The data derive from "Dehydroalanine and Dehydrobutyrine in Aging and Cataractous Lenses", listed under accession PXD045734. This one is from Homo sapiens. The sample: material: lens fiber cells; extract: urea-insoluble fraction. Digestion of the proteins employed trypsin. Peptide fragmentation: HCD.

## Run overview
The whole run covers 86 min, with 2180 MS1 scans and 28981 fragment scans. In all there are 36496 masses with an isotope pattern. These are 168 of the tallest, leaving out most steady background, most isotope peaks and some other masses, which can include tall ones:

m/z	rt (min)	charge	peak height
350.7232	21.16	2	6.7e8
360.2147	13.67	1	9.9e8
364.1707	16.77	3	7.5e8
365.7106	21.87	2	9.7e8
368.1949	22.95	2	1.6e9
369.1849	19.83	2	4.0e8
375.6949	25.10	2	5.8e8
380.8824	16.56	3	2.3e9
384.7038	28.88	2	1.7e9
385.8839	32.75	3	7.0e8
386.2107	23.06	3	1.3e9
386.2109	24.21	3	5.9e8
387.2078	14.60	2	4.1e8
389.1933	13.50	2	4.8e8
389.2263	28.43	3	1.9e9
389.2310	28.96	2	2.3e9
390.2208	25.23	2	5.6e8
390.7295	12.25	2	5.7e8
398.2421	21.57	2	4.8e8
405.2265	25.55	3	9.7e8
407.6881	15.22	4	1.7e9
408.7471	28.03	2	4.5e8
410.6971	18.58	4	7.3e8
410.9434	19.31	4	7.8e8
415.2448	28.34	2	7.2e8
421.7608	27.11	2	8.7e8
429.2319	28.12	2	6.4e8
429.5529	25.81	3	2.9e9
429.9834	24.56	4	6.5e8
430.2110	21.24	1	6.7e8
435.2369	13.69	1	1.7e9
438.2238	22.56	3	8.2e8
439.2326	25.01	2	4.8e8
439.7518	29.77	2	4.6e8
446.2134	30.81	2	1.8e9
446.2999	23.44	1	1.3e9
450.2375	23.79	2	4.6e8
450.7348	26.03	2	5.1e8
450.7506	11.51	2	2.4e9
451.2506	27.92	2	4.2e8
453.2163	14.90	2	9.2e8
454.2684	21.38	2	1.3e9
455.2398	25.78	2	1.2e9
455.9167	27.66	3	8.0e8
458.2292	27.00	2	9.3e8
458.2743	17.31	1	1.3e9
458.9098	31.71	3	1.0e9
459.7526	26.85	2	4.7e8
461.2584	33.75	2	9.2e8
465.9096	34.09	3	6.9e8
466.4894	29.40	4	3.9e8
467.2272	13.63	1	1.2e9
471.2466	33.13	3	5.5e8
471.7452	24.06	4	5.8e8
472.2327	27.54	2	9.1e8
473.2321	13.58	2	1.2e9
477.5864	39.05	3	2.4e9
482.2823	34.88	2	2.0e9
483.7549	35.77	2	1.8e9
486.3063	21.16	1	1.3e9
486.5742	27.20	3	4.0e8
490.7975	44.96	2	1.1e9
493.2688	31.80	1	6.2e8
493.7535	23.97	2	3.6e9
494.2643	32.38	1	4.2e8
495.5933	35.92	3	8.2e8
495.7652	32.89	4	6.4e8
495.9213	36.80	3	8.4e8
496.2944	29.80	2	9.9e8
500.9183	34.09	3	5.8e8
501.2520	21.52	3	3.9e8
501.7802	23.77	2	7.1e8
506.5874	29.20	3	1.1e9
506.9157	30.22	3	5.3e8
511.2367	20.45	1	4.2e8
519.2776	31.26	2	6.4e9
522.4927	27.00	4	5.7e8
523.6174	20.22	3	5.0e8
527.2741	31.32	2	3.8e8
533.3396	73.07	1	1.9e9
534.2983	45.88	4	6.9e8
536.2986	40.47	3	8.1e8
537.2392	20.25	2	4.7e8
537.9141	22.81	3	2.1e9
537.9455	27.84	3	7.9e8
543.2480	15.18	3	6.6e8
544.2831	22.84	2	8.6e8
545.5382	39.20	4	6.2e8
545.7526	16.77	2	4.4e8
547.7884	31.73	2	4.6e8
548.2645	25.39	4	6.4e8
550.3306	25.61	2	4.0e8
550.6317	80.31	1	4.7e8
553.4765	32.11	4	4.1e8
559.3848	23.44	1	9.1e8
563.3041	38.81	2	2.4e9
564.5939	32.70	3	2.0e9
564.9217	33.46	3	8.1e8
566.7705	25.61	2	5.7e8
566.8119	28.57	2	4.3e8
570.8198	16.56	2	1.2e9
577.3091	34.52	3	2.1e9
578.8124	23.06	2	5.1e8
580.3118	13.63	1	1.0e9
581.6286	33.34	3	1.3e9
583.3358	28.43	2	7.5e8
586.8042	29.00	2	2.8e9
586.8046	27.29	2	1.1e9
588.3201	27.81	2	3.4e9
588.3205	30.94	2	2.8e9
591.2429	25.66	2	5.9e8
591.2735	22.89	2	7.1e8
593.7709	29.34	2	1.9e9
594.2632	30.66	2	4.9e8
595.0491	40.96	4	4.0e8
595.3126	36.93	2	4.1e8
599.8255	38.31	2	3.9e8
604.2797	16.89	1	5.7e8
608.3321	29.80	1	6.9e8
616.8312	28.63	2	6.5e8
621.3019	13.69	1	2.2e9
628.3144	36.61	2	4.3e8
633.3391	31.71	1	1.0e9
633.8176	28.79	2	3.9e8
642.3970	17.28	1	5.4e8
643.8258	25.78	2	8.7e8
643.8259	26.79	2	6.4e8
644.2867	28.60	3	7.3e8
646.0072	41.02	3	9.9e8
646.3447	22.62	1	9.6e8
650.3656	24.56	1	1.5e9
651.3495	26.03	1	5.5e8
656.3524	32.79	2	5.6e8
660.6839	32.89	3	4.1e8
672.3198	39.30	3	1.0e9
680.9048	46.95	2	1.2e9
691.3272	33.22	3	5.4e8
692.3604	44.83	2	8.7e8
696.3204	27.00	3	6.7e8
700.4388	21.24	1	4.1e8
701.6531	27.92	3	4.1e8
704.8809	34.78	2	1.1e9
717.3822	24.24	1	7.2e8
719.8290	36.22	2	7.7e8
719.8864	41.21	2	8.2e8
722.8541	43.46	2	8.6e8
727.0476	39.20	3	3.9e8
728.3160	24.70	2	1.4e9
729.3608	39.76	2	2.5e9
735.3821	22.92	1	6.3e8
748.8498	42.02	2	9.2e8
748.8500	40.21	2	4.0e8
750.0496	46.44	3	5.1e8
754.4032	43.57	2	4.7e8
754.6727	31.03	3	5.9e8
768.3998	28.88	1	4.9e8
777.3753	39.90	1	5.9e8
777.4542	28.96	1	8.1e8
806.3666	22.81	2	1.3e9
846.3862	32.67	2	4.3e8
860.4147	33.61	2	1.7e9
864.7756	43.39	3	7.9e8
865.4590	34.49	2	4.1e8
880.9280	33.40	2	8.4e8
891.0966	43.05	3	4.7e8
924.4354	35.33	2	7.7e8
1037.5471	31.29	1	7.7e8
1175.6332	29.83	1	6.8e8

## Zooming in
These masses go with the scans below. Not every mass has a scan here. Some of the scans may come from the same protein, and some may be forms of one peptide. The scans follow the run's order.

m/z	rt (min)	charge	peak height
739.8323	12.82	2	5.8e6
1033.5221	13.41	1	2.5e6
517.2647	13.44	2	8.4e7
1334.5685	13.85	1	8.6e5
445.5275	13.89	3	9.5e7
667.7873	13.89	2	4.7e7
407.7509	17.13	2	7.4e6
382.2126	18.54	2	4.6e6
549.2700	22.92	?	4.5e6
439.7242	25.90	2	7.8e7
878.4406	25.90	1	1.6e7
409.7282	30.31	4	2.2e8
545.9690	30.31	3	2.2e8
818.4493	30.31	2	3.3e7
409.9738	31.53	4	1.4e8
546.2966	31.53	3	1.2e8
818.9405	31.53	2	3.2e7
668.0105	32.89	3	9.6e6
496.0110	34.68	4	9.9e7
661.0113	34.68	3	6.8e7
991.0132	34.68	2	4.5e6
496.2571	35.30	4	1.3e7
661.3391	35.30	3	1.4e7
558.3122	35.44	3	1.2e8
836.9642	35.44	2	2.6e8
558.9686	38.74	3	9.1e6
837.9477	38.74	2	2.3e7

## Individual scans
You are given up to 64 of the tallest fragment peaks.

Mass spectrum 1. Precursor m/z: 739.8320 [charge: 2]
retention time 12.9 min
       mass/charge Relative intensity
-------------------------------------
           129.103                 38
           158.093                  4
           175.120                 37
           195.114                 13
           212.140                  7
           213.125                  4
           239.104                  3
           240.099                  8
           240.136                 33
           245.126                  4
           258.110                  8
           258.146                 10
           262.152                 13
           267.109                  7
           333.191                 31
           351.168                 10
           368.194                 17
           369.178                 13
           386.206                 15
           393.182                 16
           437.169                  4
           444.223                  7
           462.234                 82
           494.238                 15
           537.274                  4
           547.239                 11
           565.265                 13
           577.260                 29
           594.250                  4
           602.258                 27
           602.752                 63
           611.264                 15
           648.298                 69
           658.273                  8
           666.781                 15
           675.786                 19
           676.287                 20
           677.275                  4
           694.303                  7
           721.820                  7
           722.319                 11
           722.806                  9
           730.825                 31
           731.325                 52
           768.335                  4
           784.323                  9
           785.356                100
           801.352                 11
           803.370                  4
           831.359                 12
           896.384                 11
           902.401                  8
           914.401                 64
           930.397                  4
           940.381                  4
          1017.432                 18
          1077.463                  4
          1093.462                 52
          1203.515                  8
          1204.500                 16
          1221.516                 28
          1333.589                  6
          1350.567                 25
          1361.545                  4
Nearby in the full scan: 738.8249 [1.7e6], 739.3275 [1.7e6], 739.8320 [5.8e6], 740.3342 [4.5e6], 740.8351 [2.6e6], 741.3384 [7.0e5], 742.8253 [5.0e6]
Assigned peaks: nothing assigned
Best match: not identified

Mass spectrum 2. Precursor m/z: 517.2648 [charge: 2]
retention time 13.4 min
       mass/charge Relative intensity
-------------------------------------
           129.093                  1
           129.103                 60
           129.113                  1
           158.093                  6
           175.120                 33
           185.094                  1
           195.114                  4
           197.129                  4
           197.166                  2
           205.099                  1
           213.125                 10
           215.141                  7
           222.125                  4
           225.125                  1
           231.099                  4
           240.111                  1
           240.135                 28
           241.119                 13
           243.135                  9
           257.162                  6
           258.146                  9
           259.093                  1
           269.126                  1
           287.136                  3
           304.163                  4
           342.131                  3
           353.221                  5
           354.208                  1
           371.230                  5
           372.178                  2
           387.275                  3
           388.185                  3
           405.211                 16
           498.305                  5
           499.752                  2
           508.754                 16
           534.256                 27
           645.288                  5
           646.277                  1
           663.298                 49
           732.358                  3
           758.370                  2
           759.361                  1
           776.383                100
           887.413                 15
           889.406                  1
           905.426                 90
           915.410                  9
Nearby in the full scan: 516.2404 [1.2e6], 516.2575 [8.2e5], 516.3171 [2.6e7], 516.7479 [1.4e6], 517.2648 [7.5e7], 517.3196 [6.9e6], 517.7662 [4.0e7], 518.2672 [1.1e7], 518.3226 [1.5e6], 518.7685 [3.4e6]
Assigned peaks: 175.120 is y1 +R, 304.163 is y2 +E, 405.211 is y3 +T, 534.256 is y4 +E, 663.298 is y5 +E, 776.383 is y6 +I, 905.426 is y7 +E, 258.146 is b2 +KE, 371.230 is b3 +I, 158.093 is y1-NH3, 287.136 is y2-NH3, 388.185 is y3-NH3, 645.288 is y5-H2O, 646.277 is y5-NH3, 758.370 is y6-H2O, 759.361 is y6-NH3, 887.413 is y7-H2O, 240.135 is b2-H2O, 241.119 is b2-NH3, 353.221 is b3-H2O, 354.208 is b3-NH3, 508.754 is parent-NH3++, 215.141 is int EI-CO, 225.125 is int EI-H2O, 231.099 is int ET, 243.135 is int EI, 259.093 is int EE, 372.178 is int EIE, 129.113 is immonium R
Best match: KEIEETER
Confidence: high
Close rivals: none
Protein: Filensin (BFSP1, Q12934)

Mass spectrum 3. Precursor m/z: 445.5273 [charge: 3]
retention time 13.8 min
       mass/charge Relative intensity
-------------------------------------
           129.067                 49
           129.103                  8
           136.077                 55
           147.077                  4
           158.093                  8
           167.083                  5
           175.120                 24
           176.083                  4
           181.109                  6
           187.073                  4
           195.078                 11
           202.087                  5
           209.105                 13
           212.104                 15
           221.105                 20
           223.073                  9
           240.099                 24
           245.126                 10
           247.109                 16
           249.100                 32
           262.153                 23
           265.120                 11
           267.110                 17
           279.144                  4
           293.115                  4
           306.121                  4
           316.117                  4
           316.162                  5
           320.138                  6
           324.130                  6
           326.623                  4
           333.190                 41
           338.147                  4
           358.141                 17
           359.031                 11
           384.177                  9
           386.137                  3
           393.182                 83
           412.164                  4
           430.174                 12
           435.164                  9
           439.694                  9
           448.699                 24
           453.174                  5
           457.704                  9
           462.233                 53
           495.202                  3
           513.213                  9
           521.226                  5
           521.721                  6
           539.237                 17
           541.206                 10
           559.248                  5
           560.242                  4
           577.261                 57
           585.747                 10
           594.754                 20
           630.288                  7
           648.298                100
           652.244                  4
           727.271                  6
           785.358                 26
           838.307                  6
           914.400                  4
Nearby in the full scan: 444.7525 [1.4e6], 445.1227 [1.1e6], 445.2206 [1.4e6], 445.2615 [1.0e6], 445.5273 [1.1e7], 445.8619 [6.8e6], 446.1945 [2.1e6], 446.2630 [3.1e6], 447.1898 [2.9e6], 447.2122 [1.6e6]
Assigned peaks: 175.120 is y1 +R, 262.153 is y2 +S, 333.190 is y3 +A, 462.233 is y4 +E, 577.261 is y5 +D, 648.298 is y6 +A, 785.358 is y7 +H, 393.182 is y7++, 914.400 is y8 +E, 457.704 is y8++, 539.237 is y9++ +Y, 158.093 is y1-NH3, 245.126 is y2-NH3, 316.162 is y3-NH3, 559.248 is y5-H2O, 630.288 is y6-H2O, 384.177 is y7-H2O++, 448.699 is y8-H2O++, 594.754 is y10-NH3++, 240.099 is b2-H2O, 181.109 is int HA-CO, 187.073 is int AD, 209.105 is int HA, 249.100 is int EH-H2O, 265.120 is int YE-CO, 267.110 is int EH, 293.115 is int YE, 316.117 is int ADE, 320.138 is int EHA-H2O, 324.130 is int HAD, 338.147 is int EHA, 412.164 is int YEH-H2O, 430.174 is int YEH, 453.174 is int EHAD, 136.077 is immonium Y
Best match: EQYEHADEASR
Confidence: high
Close rivals: none
Protein: Filensin (BFSP1, Q12934)

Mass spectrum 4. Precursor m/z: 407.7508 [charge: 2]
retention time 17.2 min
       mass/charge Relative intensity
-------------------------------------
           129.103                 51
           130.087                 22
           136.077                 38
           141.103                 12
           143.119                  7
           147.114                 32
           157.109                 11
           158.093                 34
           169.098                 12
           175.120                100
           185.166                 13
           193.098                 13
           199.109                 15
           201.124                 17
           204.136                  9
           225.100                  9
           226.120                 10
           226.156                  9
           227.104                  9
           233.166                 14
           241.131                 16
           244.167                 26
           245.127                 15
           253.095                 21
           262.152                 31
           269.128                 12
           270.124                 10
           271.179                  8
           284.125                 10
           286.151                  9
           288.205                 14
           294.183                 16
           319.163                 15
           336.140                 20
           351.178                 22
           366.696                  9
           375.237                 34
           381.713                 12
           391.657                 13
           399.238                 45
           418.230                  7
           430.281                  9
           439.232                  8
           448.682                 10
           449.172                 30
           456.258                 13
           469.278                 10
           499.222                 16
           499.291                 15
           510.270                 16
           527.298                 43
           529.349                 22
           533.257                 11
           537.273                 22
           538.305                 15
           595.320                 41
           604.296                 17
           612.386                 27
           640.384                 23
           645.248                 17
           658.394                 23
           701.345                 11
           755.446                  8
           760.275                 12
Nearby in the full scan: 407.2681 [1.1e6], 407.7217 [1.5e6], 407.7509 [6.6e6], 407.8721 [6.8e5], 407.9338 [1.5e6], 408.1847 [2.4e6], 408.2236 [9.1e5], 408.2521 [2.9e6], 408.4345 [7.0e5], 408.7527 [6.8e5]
Assigned peaks: 175.120 is y1 +R, 288.205 is y2 +L, 430.281 is y4 +AA, 529.349 is y5 +V, 658.394 is y6 +E, 286.151 is b2 +RE, 456.258 is b4 +VA, 527.298 is b5 +A, 640.384 is b6 +L, 157.109 is y1-H2O, 158.093 is y1-NH3, 271.179 is y2-NH3, 269.128 is b2-NH3, 439.232 is b4-NH3, 510.270 is b5-NH3, 612.386 is a6, 399.238 is parent-NH3++
Best match: REVAALR
Confidence: high
Close rivals: none
Protein: Filensin (BFSP1, Q12934) (or a close relative)

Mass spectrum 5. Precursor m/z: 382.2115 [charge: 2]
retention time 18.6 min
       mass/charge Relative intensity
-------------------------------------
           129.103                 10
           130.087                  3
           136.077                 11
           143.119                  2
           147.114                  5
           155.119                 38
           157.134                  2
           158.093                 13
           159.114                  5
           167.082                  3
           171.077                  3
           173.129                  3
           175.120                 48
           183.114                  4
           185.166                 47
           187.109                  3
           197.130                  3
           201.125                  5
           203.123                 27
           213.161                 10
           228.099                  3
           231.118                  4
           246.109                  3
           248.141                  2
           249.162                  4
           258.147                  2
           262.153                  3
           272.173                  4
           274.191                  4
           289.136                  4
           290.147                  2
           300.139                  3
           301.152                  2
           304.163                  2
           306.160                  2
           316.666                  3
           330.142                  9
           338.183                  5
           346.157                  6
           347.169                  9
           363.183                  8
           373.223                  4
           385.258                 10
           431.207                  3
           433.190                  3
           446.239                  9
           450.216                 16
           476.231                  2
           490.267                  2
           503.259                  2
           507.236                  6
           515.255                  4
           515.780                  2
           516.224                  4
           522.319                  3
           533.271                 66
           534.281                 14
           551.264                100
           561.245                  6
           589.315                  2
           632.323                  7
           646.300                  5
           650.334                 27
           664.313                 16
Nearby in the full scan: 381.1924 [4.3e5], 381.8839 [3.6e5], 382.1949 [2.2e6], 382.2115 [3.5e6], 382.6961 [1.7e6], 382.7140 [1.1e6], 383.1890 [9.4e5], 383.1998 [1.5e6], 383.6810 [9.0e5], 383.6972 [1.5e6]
Assigned peaks: 175.120 is y1 +R, 306.160 is y2 +M, 363.183 is y3 +G, 450.216 is y4 +S, 551.264 is y5 +T, 650.334 is y6 +V, 213.161 is b2 +IV, 158.093 is y1-NH3, 289.136 is y2-NH3, 346.157 is y3-NH3, 433.190 is y4-NH3, 632.323 is y6-H2O, 316.666 is y6-H2O++, 185.166 is a2, 173.129 is int VT-CO, 183.114 is int VT-H2O, 201.125 is int VT, 228.099 is int TSG-H2O, 246.109 is int TSG
Best match: IVTSGMR
Confidence: high
Close rivals: none
Protein: Filensin (BFSP1, Q12934)

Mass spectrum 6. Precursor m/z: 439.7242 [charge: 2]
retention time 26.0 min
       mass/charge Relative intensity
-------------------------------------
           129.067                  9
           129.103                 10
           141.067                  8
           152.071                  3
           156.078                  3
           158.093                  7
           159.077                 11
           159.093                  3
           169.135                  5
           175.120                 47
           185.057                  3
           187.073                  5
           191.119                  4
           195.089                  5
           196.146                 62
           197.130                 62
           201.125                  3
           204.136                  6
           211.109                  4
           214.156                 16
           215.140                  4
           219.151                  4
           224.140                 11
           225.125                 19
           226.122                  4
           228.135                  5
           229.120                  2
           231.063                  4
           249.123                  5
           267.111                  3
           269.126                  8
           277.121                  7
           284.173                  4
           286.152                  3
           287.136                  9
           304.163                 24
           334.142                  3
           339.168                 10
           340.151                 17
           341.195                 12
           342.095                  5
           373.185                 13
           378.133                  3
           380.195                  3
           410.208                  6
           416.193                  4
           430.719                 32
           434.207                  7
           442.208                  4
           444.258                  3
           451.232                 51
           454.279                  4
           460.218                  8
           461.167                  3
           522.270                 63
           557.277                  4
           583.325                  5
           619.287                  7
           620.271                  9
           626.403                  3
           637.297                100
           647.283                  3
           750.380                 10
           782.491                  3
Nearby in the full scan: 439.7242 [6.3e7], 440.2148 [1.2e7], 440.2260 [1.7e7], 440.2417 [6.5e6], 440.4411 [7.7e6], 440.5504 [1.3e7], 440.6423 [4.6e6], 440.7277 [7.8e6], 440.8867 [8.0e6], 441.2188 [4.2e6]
Assigned peaks: 175.120 is y1 +R, 304.163 is y2 +Q[Deamidated], 451.232 is y3 +F, 522.270 is y4 +A, 637.297 is y5 +D, 750.380 is y6 +L, 158.093 is y1-NH3, 286.152 is y2-H2O, 287.136 is y2-NH3, 434.207 is y3-NH3, 619.287 is y5-H2O, 620.271 is y5-NH3, 224.140 is b2-H2O, 225.125 is b2-NH3, 339.168 is b3-H2O, 340.151 is b3-NH3, 410.208 is b4-H2O, 557.277 is b5-H2O, 214.156 is a2, 430.719 is parent-H2O++, 159.077 is int DA-CO, 187.073 is int DA, 201.125 is int LD-CO, 229.120 is int LD, 249.123 is int FQ[Deamidated]-CO, 277.121 is int FQ[Deamidated], 334.142 is int DAF
Best match: QLDAFQ[Deamidated]R
Confidence: high
Close rivals: none
Protein: Filensin (BFSP1, Q12934)

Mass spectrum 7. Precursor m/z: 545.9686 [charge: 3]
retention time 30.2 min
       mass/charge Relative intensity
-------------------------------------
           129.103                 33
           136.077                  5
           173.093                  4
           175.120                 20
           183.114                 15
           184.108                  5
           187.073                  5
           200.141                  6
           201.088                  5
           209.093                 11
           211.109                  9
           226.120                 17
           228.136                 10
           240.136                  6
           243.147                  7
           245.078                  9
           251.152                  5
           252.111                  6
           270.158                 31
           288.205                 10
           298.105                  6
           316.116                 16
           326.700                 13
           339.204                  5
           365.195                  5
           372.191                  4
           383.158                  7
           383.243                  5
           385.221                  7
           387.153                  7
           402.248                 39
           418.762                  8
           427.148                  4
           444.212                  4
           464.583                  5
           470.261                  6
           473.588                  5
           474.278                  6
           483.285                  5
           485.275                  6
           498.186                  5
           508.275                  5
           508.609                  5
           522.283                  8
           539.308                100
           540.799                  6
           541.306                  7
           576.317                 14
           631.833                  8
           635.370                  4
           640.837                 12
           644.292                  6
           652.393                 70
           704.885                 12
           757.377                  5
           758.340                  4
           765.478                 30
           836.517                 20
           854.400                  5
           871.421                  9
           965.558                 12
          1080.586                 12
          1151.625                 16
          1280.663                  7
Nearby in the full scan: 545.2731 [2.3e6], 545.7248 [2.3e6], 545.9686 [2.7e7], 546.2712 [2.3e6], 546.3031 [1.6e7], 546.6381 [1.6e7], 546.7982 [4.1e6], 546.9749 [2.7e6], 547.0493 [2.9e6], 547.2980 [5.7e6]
Assigned peaks: 175.120 is y1 +R, 288.205 is y2 +L, 402.248 is y3 +N, 539.308 is y4 +H, 270.158 is y4++, 652.393 is y5 +L, 326.700 is y5++, 765.478 is y6 +L, 383.243 is y6++, 836.517 is y7 +A, 418.762 is y7++, 965.558 is y8 +E, 483.285 is y8++, 1080.586 is y9 +D, 540.799 is y9++, 1151.625 is y10 +A, 576.317 is y10++, 1280.663 is y11 +E, 640.837 is y11++, 704.885 is y12++ +K, 470.261 is y12+++, 508.275 is y13+++ +N, 228.136 is b2 +LN, 485.275 is b4 +KE, 871.421 is b8, 385.221 is y3-NH3, 522.283 is y4-NH3, 635.370 is y5-NH3, 474.278 is y8-H2O++, 631.833 is y11-H2O++, 211.109 is b2-NH3, 339.204 is b3-NH3, 854.400 is b8-NH3, 200.141 is a2, 173.093 is int EA-CO, 187.073 is int AD, 201.088 is int EA, 243.147 is int NK, 245.078 is int DE, 251.152 is int LH, 252.111 is int HN, 298.105 is int EAD-H2O, 316.116 is int EAD, 365.195 is int LHN, 372.191 is int NKE, 387.153 is int ADEA, 444.212 is int KEAD, 508.609 is y13+++ M+1
Best match: LNKEADEALLHNLR
Confidence: high
Close rivals: none
Protein: Filensin (BFSP1, Q12934)

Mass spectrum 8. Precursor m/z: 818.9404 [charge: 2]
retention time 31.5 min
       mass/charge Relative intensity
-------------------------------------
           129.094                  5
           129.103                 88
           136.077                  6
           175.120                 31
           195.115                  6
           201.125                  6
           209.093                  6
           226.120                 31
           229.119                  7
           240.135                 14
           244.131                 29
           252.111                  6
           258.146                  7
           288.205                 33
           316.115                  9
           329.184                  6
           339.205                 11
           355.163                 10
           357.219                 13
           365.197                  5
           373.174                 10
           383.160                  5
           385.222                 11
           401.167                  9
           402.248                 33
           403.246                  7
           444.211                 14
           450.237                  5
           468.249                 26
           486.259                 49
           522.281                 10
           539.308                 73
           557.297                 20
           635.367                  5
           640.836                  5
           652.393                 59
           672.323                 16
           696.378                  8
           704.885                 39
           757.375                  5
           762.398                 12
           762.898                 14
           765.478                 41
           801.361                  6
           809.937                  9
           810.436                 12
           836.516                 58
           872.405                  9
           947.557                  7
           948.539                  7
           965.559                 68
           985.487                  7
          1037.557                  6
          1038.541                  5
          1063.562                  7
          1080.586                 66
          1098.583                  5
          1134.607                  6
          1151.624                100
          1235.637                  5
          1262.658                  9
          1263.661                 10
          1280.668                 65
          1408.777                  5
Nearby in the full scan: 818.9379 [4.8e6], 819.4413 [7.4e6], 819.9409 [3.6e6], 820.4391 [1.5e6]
Compared with scan 7, this peptide measures about 0.98 Da heavier. Recurring here: scan 7's y6, y7, y8, y9, y10, y11, y11++ and y12++. Shifted by that mass: scan 7's b2 to 229.119, b4 to 486.259, b8 to 872.405.
Assigned peaks: 175.120 is y1 +R, 288.205 is y2 +L, 402.248 is y3 +N, 539.308 is y4 +H, 652.393 is y5 +L, 765.478 is y6 +L, 836.516 is y7 +A, 965.559 is y8 +E, 1080.586 is y9 +D, 1151.624 is y10 +A, 1280.668 is y11 +E, 640.836 is y11++, 704.885 is y12++ +K, 762.398 is y13++ +N[Deamidated], 229.119 is b2 +LN[Deamidated], 357.219 is b3 +K, 486.259 is b4 +E, 557.297 is b5 +A, 672.323 is b6 +D, 801.361 is b7 +E, 872.405 is b8 +A, 985.487 is b9 +L, 1098.583 is b10 +L, 1235.637 is b11 +H, 385.222 is y3-NH3, 522.281 is y4-NH3, 635.367 is y5-NH3, 948.539 is y8-NH3, 1063.562 is y9-NH3, 1134.607 is y10-NH3, 1262.658 is y11-H2O, 696.378 is y12-NH3++, 339.205 is b3-H2O, 468.249 is b4-H2O, 201.125 is a2, 809.937 is parent-H2O++, 810.436 is parent-NH3++, 240.135 is int KE-H2O, 244.131 is int N[Deamidated]K, 252.111 is int HN, 258.146 is int KE, 316.115 is int EAD, 329.184 is int KEA, 355.163 is int N[Deamidated]KE-H2O, 365.197 is int LHN, 373.174 is int N[Deamidated]KE, 444.211 is int N[Deamidated]KEA, 762.898 is y13++ M+1, 1263.661 is y11-H2O M+1
Best match: LN[Deamidated]KEADEALLHNLR
Confidence: high
Close rivals: none
Protein: Filensin (BFSP1, Q12934)

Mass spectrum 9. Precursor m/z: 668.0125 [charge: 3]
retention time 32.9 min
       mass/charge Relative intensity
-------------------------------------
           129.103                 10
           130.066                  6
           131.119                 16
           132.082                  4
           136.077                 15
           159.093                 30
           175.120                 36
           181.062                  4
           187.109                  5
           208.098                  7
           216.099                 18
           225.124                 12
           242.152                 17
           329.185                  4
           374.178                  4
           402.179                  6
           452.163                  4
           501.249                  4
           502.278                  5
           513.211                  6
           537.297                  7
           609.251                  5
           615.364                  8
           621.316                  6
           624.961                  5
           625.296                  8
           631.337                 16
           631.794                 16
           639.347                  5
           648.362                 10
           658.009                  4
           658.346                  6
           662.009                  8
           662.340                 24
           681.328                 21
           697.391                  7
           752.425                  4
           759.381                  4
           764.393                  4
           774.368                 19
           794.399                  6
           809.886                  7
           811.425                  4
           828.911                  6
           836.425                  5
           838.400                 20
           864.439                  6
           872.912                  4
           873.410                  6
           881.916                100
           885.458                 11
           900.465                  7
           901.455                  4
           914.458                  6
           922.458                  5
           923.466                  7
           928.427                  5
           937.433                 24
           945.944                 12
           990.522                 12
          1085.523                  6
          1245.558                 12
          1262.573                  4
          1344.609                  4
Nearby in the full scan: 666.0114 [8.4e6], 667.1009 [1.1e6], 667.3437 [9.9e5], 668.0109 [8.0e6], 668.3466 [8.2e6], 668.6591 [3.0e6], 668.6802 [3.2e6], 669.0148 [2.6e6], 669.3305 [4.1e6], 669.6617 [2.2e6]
Assigned peaks: 175.120 is y1 +R, 502.278 is y4 +QAQ, 615.364 is y5 +L, 752.425 is y6 +H, 697.391 is y12++, 216.099 is b2 +SQ, 329.185 is b3 +L, 609.251 is b5 +E[Cation:Na]E, 914.458 is b16++, 828.911 is y14-NH3++, 885.458 is y15-NH3++, 662.009 is parent-H2O+++, 662.340 is parent-NH3+++
Best match: SQLEEGREVLSHLQAQR plus a sodium ion in place of a proton (+21.982 Da), site not determined
Confidence: low
Close rivals: none
Protein: Filensin (BFSP1, Q12934), if the peptide is right

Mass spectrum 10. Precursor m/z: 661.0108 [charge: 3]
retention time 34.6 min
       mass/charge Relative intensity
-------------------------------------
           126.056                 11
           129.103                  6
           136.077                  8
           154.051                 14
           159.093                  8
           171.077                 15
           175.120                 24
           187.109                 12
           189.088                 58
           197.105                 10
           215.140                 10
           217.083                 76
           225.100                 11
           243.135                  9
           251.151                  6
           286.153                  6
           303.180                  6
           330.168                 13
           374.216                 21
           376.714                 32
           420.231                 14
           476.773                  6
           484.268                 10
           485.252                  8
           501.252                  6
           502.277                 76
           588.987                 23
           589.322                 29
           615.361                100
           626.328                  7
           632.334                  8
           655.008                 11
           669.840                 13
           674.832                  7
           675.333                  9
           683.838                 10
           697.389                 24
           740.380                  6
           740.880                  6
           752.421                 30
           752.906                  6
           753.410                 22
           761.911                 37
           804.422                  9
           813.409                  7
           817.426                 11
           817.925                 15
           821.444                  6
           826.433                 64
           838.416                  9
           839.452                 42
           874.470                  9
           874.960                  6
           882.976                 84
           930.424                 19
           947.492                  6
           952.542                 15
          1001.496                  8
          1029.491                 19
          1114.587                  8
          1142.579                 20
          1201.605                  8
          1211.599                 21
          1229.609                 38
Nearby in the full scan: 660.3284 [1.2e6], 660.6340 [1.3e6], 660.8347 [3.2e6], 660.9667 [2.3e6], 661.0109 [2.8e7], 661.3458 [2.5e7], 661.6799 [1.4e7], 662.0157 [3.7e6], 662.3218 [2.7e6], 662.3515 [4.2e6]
Assigned peaks: 175.120 is y1 +R, 303.180 is y2 +Q, 374.216 is y3 +A, 502.277 is y4 +Q, 615.361 is y5 +L, 752.421 is y6 +H, 376.714 is y6++, 839.452 is y7 +S, 420.231 is y7++, 952.542 is y8 +L, 476.773 is y8++, 697.389 is y12++, 761.911 is y13++ +E, 826.433 is y14++ +E, 882.976 is y15++ +L, 588.987 is y15+++, 947.492 is y16++ +Q[Deamidated], 217.083 is b2 +SQ[Deamidated], 330.168 is b3 +L, 930.424 is b8, 1029.491 is b9 +V, 1142.579 is b10 +L, 1229.609 is b11 +S, 683.838 is b12++ +H, 740.380 is b13++ +L, 286.153 is y2-NH3, 484.268 is y4-H2O, 485.252 is y4-NH3, 821.444 is y7-H2O, 752.906 is y13-H2O++, 817.426 is y14-H2O++, 817.925 is y14-NH3++, 874.470 is y15-NH3++, 1211.599 is b11-H2O, 674.832 is b12-H2O++, 189.088 is a2, 1001.496 is a9, 1114.587 is a10, 1201.605 is a11, 655.008 is parent-H2O+++, 197.105 is int SH-CO, 215.140 is int Q[Deamidated]L-CO, 225.100 is int SH, 243.135 is int Q[Deamidated]L, 251.151 is int HL, 589.322 is y15+++ M+1, 675.333 is b12-H2O++ M+1, 740.880 is b13++ M+1
Best match: SQ[Deamidated]LEEGREVLSHLQAQR
Confidence: high
Close rivals: none
Protein: Filensin (BFSP1, Q12934)

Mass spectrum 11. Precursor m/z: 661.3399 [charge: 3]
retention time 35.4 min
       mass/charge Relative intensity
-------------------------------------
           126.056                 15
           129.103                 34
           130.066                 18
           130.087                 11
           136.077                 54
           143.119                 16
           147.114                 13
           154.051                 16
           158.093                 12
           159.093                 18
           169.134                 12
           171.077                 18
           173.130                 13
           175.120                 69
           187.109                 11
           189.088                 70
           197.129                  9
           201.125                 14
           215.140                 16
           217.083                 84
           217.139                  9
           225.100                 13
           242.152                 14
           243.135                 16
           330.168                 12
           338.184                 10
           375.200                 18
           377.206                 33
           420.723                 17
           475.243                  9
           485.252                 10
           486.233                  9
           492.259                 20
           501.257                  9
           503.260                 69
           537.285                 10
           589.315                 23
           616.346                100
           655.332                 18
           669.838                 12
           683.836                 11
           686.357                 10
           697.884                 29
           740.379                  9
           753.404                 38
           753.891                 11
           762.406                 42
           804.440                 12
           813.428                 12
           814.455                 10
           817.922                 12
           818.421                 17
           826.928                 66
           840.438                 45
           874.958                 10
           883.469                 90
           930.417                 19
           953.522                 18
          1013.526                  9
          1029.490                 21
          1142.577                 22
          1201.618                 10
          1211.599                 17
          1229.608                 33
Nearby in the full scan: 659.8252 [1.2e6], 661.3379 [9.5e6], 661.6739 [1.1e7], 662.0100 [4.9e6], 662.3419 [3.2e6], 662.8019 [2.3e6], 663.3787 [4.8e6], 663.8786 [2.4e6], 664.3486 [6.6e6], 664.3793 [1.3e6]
Against scan 10, the neutral mass is about 0.99 Da heavier. Recurring here: scan 10's b3, b8, b9, b10, b11, b12++, b13++ and y1. Moved by the same mass, divided by the ion's charge: that scan's y3 to 375.200, y4 to 503.260, y5 to 616.346, y6 to 753.404, y6++ to 377.206.
Assigned peaks: 175.120 is y1 +R, 375.200 is y3 +AQ[Deamidated], 503.260 is y4 +Q, 616.346 is y5 +L, 753.404 is y6 +H, 377.206 is y6++, 840.438 is y7 +S, 420.723 is y7++, 953.522 is y8 +L, 697.884 is y12++, 762.406 is y13++ +E, 826.928 is y14++ +E, 883.469 is y15++ +L, 589.315 is y15+++, 217.083 is b2 +SQ[Deamidated], 330.168 is b3 +L, 930.417 is b8, 1029.490 is b9 +V, 1142.577 is b10 +L, 1229.608 is b11 +S, 683.836 is b12++ +H, 740.379 is b13++ +L, 158.093 is y1-NH3, 485.252 is y4-H2O, 486.233 is y4-NH3, 753.891 is y13-NH3++, 817.922 is y14-H2O++, 818.421 is y14-NH3++, 874.958 is y15-NH3++, 1211.599 is b11-H2O, 189.088 is a2, 1201.618 is a11, 655.332 is parent-H2O+++, 173.130 is int LS-CO, 201.125 is int LS, 215.140 is int Q[Deamidated]L-CO, 225.100 is int SH, 242.152 is int LQ, 243.135 is int Q[Deamidated]L, 338.184 is int LSH
Best match: SQ[Deamidated]LEEGREVLSHLQAQ[Deamidated]R
Confidence: fairly high
Close rivals: none
Protein: Filensin (BFSP1, Q12934)

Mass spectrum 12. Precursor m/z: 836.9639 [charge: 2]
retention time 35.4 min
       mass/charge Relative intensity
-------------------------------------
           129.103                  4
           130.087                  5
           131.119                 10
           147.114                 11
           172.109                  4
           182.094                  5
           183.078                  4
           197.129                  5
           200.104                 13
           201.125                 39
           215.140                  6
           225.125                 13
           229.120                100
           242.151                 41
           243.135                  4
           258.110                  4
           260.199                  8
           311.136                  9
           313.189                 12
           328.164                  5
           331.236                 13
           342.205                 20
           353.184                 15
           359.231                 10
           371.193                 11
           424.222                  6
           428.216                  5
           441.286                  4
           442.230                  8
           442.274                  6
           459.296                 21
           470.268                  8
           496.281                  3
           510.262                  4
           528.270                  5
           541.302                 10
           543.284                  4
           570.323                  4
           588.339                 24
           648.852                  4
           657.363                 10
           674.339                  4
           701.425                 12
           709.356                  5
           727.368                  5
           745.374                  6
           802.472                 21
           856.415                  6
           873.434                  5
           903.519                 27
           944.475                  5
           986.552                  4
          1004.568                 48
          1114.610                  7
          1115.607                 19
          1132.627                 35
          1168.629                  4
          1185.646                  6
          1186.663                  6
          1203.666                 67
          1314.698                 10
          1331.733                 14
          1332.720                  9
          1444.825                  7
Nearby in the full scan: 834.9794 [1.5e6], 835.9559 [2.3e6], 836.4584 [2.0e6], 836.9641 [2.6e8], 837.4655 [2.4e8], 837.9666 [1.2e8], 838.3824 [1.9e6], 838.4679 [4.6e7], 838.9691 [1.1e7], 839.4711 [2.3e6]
Assigned peaks: 147.114 is y1 +K, 260.199 is y2 +I, 331.236 is y3 +A, 459.296 is y4 +Q, 588.339 is y5 +E, 701.425 is y6 +L, 802.472 is y7 +T, 903.519 is y8 +T, 1004.568 is y9 +T, 1132.627 is y10 +Q, 1203.666 is y11 +A, 1331.733 is y12 +Q, 229.120 is b2 +VE, 342.205 is b3 +L, 470.268 is b4 +Q, 541.302 is b5 +A, 129.103 is y1-H2O, 130.087 is y1-NH3, 441.286 is y4-H2O, 570.323 is y5-H2O, 986.552 is y9-H2O, 1114.610 is y10-H2O, 1115.607 is y10-NH3, 1185.646 is y11-H2O, 1314.698 is y12-NH3, 657.363 is y12-H2O++, 201.125 is a2, 172.109 is int QA-CO, 197.129 is int TL-H2O, 200.104 is int QA, 215.140 is int TL, 225.125 is int EL-H2O, 242.151 is int LQ, 243.135 is int EL, 258.110 is int EQ, 313.189 is int LQA, 328.164 is int QAQ, 353.184 is int ELQ-H2O, 371.193 is int ELQ, 442.230 is int ELQA
Best match: VELQAQTTTLEQAIK
Confidence: high
Close rivals: none
Protein: Filensin (BFSP1, Q12934)

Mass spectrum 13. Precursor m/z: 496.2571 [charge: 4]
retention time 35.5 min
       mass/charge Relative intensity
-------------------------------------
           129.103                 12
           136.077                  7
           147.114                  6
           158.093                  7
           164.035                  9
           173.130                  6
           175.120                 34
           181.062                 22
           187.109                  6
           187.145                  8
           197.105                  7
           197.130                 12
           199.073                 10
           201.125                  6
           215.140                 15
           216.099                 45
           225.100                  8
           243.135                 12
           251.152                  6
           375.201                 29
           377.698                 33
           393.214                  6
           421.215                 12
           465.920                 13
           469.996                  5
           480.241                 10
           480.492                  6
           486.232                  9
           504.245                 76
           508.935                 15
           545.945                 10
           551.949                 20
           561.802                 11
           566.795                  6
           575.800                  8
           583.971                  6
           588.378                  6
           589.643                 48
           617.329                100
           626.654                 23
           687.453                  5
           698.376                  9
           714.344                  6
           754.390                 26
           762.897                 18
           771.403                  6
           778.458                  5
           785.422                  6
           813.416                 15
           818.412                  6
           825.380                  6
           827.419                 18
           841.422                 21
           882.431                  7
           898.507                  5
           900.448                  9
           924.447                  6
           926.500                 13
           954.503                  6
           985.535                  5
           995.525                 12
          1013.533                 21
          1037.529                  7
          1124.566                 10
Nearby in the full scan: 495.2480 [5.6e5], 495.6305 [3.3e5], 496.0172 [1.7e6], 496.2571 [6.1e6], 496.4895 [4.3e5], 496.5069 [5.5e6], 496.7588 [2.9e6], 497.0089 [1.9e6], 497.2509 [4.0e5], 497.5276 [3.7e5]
Assigned peaks: 175.120 is y1 +R, 375.201 is y3 +AQ[Deamidated], 504.245 is y4 +Q[Deamidated], 617.329 is y5 +L, 754.390 is y6 +H, 377.698 is y6++, 841.422 is y7 +S, 421.215 is y7++, 954.503 is y8 +L, 698.376 is y12++, 465.920 is y12+++, 762.897 is y13++ +E, 508.935 is y13+++, 827.419 is y14++ +E, 551.949 is y14+++, 589.643 is y15+++ +L, 216.099 is b2 +SQ, 158.093 is y1-NH3, 486.232 is y4-H2O, 818.412 is y14-H2O++, 199.073 is b2-NH3, 1124.566 is b10-NH3, 173.130 is int LS-CO, 197.105 is int SH-CO, 201.125 is int LS, 215.140 is int LE-CO, 225.100 is int SH, 243.135 is int LE, 251.152 is int HL
Best match: SQLEEGREVLSHLQ[Deamidated]AQ[Deamidated]R
Confidence: high
Close rivals: none
Protein: Filensin (BFSP1, Q12934)

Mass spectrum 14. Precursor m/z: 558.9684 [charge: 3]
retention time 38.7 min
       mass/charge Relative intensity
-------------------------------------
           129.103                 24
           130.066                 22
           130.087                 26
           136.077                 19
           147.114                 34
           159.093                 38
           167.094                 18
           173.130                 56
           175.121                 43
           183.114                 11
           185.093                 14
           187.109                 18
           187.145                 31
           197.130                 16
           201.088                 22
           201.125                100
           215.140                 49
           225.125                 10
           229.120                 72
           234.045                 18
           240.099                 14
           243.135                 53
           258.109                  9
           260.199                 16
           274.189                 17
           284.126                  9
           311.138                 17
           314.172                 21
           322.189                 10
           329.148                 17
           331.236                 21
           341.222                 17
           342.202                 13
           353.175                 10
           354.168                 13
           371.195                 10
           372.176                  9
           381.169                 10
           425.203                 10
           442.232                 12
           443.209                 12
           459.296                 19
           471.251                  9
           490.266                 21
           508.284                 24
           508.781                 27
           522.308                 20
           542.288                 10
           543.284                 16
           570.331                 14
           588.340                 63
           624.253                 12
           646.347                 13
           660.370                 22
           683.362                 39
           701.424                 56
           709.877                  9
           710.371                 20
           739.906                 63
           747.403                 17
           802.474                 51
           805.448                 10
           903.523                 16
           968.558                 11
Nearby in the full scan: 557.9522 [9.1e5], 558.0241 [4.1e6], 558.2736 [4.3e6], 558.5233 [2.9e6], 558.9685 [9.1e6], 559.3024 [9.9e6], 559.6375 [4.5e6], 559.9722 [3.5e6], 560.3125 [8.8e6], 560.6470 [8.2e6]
Relative to scan 12, this peptide measures about 1.97 Da heavier. The peaks in common include scan 12's y1, y2, y3, y4, y5, y6, y7 and y8.
Assigned peaks: 147.114 is y1 +K, 260.199 is y2 +I, 331.236 is y3 +A, 459.296 is y4 +Q, 588.340 is y5 +E, 701.424 is y6 +L, 802.474 is y7 +T, 903.523 is y8 +T, 229.120 is b2 +VE, 342.202 is b3 +L, 471.251 is b4 +Q[Deamidated], 542.288 is b5 +A, 129.103 is y1-H2O, 130.087 is y1-NH3, 570.331 is y5-H2O, 201.125 is a2, 311.138 is int EQA-H2O, 314.172 is int LQ[Deamidated]A, 329.148 is int EQA, 354.168 is int ELQ[Deamidated]-H2O, 371.195 is int LEQ, 372.176 is int ELQ[Deamidated], 442.232 is int LEQA
Best match: VELQ[Deamidated]AQ[Deamidated]TTTLEQAIK
Confidence: fairly high
Close rivals: none
Protein: Filensin (BFSP1, Q12934)

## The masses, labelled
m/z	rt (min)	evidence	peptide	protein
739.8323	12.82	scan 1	no label	-
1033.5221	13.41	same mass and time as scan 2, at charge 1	KEIEETER	BFSP1
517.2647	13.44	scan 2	KEIEETER	BFSP1
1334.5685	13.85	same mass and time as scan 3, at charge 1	EQYEHADEASR	BFSP1
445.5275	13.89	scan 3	EQYEHADEASR	BFSP1
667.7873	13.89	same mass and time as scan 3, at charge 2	EQYEHADEASR	BFSP1
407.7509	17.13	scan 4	REVAALR	BFSP1 (or a close relative)
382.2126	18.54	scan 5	IVTSGMR	BFSP1
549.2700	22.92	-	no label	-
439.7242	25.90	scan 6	QLDAFQ[Deamidated]R	BFSP1
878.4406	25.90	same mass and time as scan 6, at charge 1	QLDAFQ[Deamidated]R	BFSP1
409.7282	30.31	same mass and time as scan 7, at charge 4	LNKEADEALLHNLR	BFSP1
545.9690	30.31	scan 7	LNKEADEALLHNLR	BFSP1
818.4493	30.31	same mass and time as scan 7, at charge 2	LNKEADEALLHNLR	BFSP1
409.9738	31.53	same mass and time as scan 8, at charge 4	LN[Deamidated]KEADEALLHNLR	BFSP1
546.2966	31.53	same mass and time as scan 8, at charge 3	LN[Deamidated]KEADEALLHNLR	BFSP1
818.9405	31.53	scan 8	LN[Deamidated]KEADEALLHNLR	BFSP1
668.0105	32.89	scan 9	SQLEEGREVLSHLQAQR with a sodium ion in place of a proton (+21.982 Da) (unlocalised) (only a guess)	BFSP1, if the peptide is right
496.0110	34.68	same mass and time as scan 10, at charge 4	SQ[Deamidated]LEEGREVLSHLQAQR	BFSP1
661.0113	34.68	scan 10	SQ[Deamidated]LEEGREVLSHLQAQR	BFSP1
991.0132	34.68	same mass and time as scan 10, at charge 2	SQ[Deamidated]LEEGREVLSHLQAQR	BFSP1
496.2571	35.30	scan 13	SQLEEGREVLSHLQ[Deamidated]AQ[Deamidated]R	BFSP1
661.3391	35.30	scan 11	SQ[Deamidated]LEEGREVLSHLQAQ[Deamidated]R	BFSP1
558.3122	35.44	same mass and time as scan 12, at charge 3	VELQAQTTTLEQAIK	BFSP1
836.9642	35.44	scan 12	VELQAQTTTLEQAIK	BFSP1
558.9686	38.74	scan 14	VELQ[Deamidated]AQ[Deamidated]TTTLEQAIK	BFSP1
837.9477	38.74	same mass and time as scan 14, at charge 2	VELQ[Deamidated]AQ[Deamidated]TTTLEQAIK	BFSP1

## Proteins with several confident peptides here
- Scans 2, 3, 4, 5, 6, 7, 8, 10, 11, 12, 13 and 14: 8 peptides of Filensin (BFSP1, Q12934). These scans cover residues 13-23, 71-77, 144-157, 202-208, 216-254 and 276-283 of its 665 residues. 1 of the peptides could also come from a close relative. Scan 9 may belong here too.